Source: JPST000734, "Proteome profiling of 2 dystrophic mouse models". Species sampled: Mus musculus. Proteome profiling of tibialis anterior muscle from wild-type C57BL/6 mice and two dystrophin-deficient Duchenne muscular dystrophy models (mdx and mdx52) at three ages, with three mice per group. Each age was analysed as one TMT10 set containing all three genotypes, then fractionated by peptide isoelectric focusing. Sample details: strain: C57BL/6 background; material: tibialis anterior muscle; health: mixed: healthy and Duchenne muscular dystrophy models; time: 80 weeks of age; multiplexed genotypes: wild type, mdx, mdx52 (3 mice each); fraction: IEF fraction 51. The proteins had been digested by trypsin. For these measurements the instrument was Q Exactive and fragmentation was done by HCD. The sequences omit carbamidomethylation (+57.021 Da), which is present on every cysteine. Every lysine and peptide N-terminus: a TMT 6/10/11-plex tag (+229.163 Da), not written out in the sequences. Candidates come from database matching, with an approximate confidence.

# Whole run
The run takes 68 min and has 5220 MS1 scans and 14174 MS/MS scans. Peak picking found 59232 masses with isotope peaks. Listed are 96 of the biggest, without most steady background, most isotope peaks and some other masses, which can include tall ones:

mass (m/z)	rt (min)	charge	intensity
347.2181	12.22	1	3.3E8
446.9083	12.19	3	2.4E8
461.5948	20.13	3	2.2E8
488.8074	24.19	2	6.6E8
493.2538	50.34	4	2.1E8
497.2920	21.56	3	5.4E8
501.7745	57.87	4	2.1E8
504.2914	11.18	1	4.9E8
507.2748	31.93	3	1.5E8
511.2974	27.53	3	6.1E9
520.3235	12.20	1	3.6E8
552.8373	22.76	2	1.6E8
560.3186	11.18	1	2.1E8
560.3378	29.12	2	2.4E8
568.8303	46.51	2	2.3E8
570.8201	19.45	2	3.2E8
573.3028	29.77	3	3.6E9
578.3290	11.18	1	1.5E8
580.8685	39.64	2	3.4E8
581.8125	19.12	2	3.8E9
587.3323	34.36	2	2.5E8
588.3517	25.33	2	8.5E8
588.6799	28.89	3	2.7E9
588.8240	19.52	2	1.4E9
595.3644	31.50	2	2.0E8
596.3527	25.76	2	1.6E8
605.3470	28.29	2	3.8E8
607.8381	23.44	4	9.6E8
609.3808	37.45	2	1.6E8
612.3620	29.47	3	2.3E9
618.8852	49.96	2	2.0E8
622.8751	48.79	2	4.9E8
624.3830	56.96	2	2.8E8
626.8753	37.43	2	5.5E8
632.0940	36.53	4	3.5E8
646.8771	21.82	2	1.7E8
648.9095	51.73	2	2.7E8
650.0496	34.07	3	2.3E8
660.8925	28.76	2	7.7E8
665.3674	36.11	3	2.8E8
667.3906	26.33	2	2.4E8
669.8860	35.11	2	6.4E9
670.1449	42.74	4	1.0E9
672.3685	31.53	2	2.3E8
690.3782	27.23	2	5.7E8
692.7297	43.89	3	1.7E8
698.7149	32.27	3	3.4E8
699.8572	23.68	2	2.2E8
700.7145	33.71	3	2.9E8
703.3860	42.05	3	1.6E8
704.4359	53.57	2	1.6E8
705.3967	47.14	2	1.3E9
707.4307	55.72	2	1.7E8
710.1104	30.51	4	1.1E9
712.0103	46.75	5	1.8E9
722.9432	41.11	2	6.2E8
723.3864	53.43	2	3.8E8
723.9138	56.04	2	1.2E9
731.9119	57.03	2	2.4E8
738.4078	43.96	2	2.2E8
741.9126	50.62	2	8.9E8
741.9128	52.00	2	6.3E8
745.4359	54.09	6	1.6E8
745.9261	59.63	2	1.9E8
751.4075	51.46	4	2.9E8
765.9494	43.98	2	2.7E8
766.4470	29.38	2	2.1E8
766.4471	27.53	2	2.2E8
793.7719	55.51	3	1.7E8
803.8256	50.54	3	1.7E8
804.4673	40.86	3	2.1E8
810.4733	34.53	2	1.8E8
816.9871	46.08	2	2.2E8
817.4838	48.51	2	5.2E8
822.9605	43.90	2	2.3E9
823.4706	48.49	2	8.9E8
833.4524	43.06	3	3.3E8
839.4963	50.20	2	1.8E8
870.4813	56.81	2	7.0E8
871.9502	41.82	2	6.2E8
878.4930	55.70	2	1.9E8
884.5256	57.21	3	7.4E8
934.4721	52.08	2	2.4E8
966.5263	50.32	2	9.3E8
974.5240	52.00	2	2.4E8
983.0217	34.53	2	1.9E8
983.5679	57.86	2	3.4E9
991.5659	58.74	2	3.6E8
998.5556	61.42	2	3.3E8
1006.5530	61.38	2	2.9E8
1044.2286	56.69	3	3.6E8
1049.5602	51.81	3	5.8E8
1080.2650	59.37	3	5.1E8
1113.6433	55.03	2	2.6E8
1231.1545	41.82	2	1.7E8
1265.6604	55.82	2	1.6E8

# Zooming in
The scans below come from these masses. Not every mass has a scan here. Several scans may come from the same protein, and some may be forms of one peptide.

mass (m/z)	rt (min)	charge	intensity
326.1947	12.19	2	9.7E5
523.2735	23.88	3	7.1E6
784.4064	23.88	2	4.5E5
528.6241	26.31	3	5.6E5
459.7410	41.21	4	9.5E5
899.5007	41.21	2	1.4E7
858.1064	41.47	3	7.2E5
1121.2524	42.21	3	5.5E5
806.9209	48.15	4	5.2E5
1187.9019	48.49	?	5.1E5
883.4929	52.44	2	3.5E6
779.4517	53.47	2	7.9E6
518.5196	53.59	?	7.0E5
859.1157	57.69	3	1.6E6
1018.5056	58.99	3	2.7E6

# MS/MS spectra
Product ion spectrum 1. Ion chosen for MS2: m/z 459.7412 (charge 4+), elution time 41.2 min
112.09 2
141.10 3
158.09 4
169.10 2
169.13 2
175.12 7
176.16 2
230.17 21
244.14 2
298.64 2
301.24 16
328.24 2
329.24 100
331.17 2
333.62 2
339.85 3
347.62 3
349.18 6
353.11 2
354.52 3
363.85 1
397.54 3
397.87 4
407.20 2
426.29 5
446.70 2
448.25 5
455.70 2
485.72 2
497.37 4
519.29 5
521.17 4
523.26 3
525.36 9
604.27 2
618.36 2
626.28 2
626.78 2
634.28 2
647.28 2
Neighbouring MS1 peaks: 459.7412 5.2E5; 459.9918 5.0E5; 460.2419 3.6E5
Labelled peaks:
175.12 y1
349.18 y3
448.25 y4
519.29 y5
618.36 y6
329.24 b1
426.29 b2
525.36 b3
158.09 y1-17
244.14 y2-18
331.17 y3-18
301.24 a1
497.37 a3
141.10 int. PA-28
169.10 int. PA
112.09 imm. R-17
230.17 cleaved tag
Proposed sequence: VPVPAETQEVAVSSR + a calcium ion in place of two protons (+37.947 Da) (site open) - 0.90
From: Nascent polypeptide-associated complex subunit alpha, muscle-specific form (Naca, P70670)

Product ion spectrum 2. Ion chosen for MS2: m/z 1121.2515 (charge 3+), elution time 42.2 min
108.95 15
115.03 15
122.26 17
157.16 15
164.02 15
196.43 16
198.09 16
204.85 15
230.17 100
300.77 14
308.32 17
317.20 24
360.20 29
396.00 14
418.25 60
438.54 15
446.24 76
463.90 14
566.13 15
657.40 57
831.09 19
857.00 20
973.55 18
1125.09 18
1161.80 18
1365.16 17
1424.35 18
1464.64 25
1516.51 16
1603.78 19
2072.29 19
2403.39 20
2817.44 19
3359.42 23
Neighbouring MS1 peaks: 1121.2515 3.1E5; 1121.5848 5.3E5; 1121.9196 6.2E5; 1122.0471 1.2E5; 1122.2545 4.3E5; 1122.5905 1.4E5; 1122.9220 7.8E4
Labelled peaks:
360.20 y3
1464.64 y13
317.20 b1
446.24 b2
657.40 b8(2+)
418.25 a2
230.17 cleaved tag
Proposed sequence: SEPVSVQKPTVTSVCSESAQELAEGQR - 0.60
From: a variant or close relative of PDZ and LIM domain protein 5 (Pdlim5, Q8CI51), if the peptide is right

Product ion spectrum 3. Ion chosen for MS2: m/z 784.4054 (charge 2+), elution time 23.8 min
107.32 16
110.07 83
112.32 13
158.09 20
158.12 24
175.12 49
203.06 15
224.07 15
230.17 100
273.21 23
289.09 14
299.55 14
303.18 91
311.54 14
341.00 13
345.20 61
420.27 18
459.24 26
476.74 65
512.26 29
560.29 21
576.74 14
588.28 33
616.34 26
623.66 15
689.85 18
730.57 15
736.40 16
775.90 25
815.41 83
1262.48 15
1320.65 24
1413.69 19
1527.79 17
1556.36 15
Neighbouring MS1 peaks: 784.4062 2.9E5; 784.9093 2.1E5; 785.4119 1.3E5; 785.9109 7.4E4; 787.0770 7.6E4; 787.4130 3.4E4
Labelled peaks:
175.12 y1
303.18 y2
616.34 y5
345.20 b1
459.24 b2
588.28 b3
815.41 b5
476.74 b6(2+)
512.26 b7(2+)
158.09 y1-17
560.29 a3
775.90 prec-17(2+)
110.07 imm. H
230.17 cleaved tag
Proposed sequence: DNELNHAIEQR - 0.99
From: Myopalladin (Mypn, Q5DTJ9)

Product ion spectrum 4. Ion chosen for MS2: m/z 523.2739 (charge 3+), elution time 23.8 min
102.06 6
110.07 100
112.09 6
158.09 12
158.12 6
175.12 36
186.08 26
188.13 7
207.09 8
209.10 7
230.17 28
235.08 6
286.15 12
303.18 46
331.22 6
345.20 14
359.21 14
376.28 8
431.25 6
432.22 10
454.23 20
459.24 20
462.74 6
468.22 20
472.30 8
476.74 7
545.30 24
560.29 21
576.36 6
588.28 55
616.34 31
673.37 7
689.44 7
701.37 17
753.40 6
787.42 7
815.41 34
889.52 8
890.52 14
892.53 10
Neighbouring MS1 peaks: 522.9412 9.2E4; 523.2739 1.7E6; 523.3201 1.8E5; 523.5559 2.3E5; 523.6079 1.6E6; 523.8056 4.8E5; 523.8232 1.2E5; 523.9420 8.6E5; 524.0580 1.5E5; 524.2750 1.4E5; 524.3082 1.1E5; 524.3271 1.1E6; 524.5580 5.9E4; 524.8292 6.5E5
Same neutral mass as scan 3, at another charge and at about the same time. Recurring here: scan 3's b1, b2, b3, b5, b6(2+), y1, y2 and y5.
Labelled peaks:
175.12 y1
303.18 y2
432.22 y3
545.30 y4
616.34 y5
753.40 y6
345.20 b1
459.24 b2
588.28 b3
701.37 b4
815.41 b5
476.74 b6(2+)
158.09 y1-17
286.15 y2-17
468.22 b6-17(2+)
431.25 a2
560.29 a3
673.37 a4
787.42 a5
209.10 int. HA
102.06 imm. E
110.07 imm. H
112.09 imm. R-17
230.17 cleaved tag
Proposed sequence: DNELNHAIEQR - 0.99
From: Myopalladin (Mypn, Q5DTJ9)

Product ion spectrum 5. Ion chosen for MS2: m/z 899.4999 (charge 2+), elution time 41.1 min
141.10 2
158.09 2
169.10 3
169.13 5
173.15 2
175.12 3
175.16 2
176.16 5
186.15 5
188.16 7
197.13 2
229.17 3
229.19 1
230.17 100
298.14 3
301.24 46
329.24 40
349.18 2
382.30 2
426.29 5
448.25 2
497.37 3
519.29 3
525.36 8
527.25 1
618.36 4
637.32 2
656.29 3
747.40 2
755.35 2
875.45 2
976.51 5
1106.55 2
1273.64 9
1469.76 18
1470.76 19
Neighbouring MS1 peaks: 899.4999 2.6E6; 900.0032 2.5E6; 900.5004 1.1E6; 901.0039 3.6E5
Relative to scan 1, the neutral mass is about 37.95 Da lighter. The peaks in common include scan 1's b1, b2, b3, y1, y3, y4, y5 and y6.
Labelled peaks:
175.12 y1
349.18 y3
448.25 y4
519.29 y5
618.36 y6
747.40 y7
875.45 y8
976.51 y9
1273.64 y12
637.32 y12(2+)
1469.76 y14
329.24 b1
426.29 b2
525.36 b3
158.09 y1-17
301.24 a1
497.37 a3
141.10 int. PA-28
169.10 int. PA
169.13 int. PV-28
197.13 int. PV
298.14 int. PAE
527.25 int. PAETQ
656.29 int. PAETQE
230.17 cleaved tag
1470.76 y14 13C
Proposed sequence: VPVPAETQEVAVSSR - 0.99
From: Nascent polypeptide-associated complex subunit alpha, muscle-specific form (Naca, P70670)

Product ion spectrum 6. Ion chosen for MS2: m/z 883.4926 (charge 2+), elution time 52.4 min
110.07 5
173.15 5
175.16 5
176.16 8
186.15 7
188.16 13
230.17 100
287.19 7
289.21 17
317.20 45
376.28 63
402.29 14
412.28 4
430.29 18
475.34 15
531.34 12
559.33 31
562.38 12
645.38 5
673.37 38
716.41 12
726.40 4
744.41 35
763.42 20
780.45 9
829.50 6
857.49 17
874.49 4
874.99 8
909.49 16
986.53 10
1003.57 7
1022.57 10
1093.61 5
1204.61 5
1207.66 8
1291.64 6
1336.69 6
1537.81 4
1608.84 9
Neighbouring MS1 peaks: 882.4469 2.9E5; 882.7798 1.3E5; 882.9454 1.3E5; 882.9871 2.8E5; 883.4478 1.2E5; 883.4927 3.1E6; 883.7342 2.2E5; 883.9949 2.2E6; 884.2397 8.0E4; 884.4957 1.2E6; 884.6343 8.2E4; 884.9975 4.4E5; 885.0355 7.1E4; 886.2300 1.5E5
Labelled peaks:
376.28 y1
475.34 y2
562.38 y3
780.45 y4
909.49 y5
1022.57 y6
1093.61 y7
1207.66 y8
1336.69 y9
317.20 b1
430.29 b2
559.33 b3
673.37 b4
744.41 b5
857.49 b6
986.53 b7
1204.61 b8
1291.64 b9
763.42 y4-17
412.28 b2-18
726.40 b5-18
289.21 a1
402.29 a2
531.34 a3
645.38 a4
716.41 a5
829.50 a6
874.49 prec-18(2+)
874.99 prec-17(2+)
230.17 cleaved tag
Proposed sequence: SLENAIEW[Dioxidation]SVK - 0.90
From: Protein phosphatase methylesterase 1 (Ppme1, Q8BVQ5)

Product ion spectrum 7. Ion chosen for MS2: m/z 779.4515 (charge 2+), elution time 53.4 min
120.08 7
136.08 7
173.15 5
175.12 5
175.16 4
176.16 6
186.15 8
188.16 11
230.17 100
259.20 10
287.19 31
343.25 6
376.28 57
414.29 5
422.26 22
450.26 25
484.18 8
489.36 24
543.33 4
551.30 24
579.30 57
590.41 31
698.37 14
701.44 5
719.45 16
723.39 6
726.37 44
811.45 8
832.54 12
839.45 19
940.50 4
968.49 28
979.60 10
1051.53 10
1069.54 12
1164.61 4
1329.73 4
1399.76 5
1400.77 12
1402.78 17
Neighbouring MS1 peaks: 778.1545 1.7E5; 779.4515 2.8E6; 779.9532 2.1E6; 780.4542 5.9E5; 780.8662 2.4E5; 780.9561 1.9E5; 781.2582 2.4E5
Labelled peaks:
376.28 y1
489.36 y2
590.41 y3
719.45 y4
832.54 y5
979.60 y6
287.19 b1
450.26 b2
579.30 b3
726.37 b4
839.45 b5
968.49 b6
1069.54 b7
701.44 y4-18
1051.53 b7-18
1164.61 b8-18
259.20 a1
422.26 a2
551.30 a3
698.37 a4
811.45 a5
940.50 a6
120.08 imm. F
136.08 imm. Y
230.17 cleaved tag
Proposed sequence: GYEFLETLK - 0.99
From: Calsequestrin-1 (Casq1, O09165)

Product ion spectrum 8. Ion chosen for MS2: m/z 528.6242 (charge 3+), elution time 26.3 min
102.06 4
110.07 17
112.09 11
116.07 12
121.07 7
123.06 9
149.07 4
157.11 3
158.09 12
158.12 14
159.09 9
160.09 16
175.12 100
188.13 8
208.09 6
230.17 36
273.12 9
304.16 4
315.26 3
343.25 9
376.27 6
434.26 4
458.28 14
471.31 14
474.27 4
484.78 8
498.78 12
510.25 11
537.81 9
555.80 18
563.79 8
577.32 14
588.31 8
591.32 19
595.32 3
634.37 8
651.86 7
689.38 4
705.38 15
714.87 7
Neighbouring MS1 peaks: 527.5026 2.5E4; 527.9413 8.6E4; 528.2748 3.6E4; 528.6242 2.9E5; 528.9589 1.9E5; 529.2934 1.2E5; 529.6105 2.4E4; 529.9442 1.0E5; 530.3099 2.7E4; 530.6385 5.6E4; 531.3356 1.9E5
Labelled peaks:
175.12 y1
304.16 y2
474.27 y4
588.31 y5
537.81 y7(2+)
510.25 b2
434.26 b3(2+)
498.78 b4(2+)
555.80 b5(2+)
591.32 b6(2+)
705.38 b8(2+)
157.11 y1-18
158.09 y1-17
102.06 imm. E
112.09 imm. R-17
230.17 cleaved tag
Proposed sequence: EIKENAVER + a potassium ion in place of a proton (+37.956 Da) (site open) - 0.90
From: Coiled-coil domain containing 83 (Ccdc83, D3YUZ0)

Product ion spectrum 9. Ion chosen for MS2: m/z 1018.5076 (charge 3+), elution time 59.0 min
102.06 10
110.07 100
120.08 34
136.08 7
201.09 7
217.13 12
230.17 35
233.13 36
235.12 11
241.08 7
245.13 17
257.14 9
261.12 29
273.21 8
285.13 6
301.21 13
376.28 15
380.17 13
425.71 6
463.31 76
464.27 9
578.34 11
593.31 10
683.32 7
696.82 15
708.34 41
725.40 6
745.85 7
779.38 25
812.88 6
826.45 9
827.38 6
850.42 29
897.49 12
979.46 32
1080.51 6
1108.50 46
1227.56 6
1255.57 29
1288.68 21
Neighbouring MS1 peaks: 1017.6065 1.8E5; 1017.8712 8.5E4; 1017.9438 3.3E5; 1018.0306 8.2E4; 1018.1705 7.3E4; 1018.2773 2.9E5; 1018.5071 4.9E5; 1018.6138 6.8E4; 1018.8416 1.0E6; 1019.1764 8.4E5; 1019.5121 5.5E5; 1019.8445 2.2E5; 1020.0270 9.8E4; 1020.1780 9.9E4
Labelled peaks:
376.28 y1
463.31 y2
578.34 y3
725.40 y4
826.45 y5
897.49 y6
1288.68 y9
301.21 b1
464.27 b2
593.31 b3
708.34 b4
779.38 b5
850.42 b6
979.46 b7
1108.50 b8
1255.57 b9
696.82 b10(2+)
273.21 a1
1080.51 a8
201.09 int. AE
217.13 int. PF-28
233.13 int. PY-28
235.12 int. HP
245.13 int. PF
257.14 int. FH-28
261.12 int. PY
285.13 int. FH
102.06 imm. E
110.07 imm. H
120.08 imm. F
136.08 imm. Y
230.17 cleaved tag
Proposed sequence: AYEDAAEEFHPYIPFFATFDSK - 0.99
From: Calsequestrin-1 (Casq1, O09165)

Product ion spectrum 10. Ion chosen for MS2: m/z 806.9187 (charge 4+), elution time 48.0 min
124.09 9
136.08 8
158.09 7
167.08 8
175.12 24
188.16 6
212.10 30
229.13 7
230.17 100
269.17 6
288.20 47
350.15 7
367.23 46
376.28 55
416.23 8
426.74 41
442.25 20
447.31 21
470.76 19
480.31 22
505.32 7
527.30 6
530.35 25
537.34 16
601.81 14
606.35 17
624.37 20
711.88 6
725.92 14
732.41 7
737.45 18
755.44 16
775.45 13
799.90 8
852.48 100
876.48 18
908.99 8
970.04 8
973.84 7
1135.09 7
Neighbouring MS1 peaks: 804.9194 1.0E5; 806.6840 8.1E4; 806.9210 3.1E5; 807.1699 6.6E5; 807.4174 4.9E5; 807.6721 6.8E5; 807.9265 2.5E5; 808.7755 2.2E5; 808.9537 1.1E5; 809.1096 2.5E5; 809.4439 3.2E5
Labelled peaks:
376.28 y1
447.31 y2
367.23 b1
480.31 b2
537.34 b3
269.17 b3(2+)
624.37 b4
737.45 b5
852.48 b6
426.74 b6(2+)
530.35 y3-64
606.35 b4-18
212.10 int. PN
136.08 imm. Y
230.17 cleaved tag
Proposed sequence: HIGSIDPNCSVSDVVKDAYDM[Oxidation]AK - 0.90
From: [Pyruvate dehydrogenase (acetyl-transferring)] kinase isozyme 2, mitochondrial (Pdk2, Q9JK42)

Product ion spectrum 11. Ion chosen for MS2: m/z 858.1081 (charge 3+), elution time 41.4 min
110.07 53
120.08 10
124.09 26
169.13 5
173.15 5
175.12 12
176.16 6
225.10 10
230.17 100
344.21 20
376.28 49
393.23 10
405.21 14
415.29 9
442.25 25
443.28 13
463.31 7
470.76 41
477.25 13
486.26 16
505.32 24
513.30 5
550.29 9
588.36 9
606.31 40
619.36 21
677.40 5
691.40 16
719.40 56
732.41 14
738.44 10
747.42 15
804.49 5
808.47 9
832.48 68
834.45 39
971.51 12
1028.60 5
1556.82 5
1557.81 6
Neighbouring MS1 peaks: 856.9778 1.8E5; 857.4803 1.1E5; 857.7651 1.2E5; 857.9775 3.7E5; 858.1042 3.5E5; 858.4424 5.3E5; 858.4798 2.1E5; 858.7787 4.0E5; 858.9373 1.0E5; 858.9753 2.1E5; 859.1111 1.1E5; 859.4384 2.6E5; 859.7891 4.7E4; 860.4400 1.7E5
Labelled peaks:
376.28 y1
505.32 y2
619.36 y3
747.42 y4
834.45 y5
971.51 y6
486.26 y6(2+)
550.29 y8(2+)
344.21 b1
443.28 b2
606.31 b3
719.40 b4
832.48 b5
1028.60 b7
477.25 y6-18(2+)
415.29 a2
691.40 a4
804.49 a5
225.10 int. HS
110.07 imm. H
230.17 cleaved tag
Proposed sequence: NVM[Dioxidation]LLPVGSADDGAHSQNEK - 0.90
From: Cytosolic non-specific dipeptidase (Cndp2, Q9D1A2)

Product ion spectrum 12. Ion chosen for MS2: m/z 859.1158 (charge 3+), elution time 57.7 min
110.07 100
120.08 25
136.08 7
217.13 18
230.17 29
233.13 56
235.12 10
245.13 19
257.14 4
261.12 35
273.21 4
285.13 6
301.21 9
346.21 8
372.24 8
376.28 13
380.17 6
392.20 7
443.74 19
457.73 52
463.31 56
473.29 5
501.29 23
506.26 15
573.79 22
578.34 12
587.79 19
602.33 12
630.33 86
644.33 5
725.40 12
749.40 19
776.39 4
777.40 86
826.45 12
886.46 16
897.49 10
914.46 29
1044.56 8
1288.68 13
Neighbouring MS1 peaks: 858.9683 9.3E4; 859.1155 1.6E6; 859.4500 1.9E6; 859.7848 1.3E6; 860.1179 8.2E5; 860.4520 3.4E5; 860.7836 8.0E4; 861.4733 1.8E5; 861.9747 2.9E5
Compared with scan 9, the neutral mass is about 478.18 Da lighter. Shared peaks include that scan's b1, y1, y2, y3, y4, y5, y6 and y9. Moved by the same mass, divided by the ion's charge: scan 9's b6 to 372.24 (b2 here), b7 to 501.29 (b3 here), b8 to 630.33 (b4 here), b9 to 777.40 (b5 here), b10(2+) to 457.73 (b6(2+) here).
Labelled peaks:
376.28 y1
463.31 y2
578.34 y3
725.40 y4
826.45 y5
897.49 y6
1044.56 y7
1288.68 y9
301.21 b1
372.24 b2
501.29 b3
630.33 b4
777.40 b5
914.46 b6
457.73 b6(2+)
506.26 b7(2+)
587.79 b8(2+)
644.33 b9(2+)
273.21 a1
473.29 a3
602.33 a4
749.40 a5
886.46 a6
217.13 int. PF-28
233.13 int. PY-28
235.12 int. HP
245.13 int. PF
257.14 int. FH-28
261.12 int. PY
285.13 int. FH
392.20 int. PFF
110.07 imm. H
120.08 imm. F
136.08 imm. Y
230.17 cleaved tag
Proposed sequence: AAEEFHPYIPFFATFDSK - 0.99
From: Calsequestrin-1 (Casq1, O09165)

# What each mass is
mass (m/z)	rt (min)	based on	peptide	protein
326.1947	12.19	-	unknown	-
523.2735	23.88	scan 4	DNELNHAIEQR	Mypn
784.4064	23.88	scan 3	DNELNHAIEQR	Mypn
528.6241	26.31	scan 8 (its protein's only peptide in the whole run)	EIKENAVER and a potassium ion in place of a proton (+37.956 Da), position not fixed by the fragments	Ccdc83 (rests on one peptide)
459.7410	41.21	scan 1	VPVPAETQEVAVSSR + a calcium ion in place of two protons (+37.947 Da) (site open)	Naca
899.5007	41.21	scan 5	VPVPAETQEVAVSSR	Naca
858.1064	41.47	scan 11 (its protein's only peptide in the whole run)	NVM[Dioxidation]LLPVGSADDGAHSQNEK	Cndp2 (rests on one peptide)
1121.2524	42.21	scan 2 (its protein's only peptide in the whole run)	SEPVSVQKPTVTSVCSESAQELAEGQR (uncertain)	a variant or close relative of Pdlim5, if the peptide is right (rests on one peptide)
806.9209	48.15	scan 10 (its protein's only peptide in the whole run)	HIGSIDPNCSVSDVVKDAYDM[Oxidation]AK	Pdk2 (rests on one peptide)
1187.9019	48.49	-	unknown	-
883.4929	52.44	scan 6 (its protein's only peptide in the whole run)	SLENAIEW[Dioxidation]SVK	Ppme1 (rests on one peptide)
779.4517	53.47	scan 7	GYEFLETLK	Casq1
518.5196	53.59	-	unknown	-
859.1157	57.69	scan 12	AAEEFHPYIPFFATFDSK	Casq1
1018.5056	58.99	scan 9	AYEDAAEEFHPYIPFFATFDSK	Casq1

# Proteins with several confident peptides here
- Scans 7, 9 and 12: 3 peptides of Calsequestrin-1 (Casq1, O09165). These scans cover residues 196-217 and 296-304 of its 405 residues.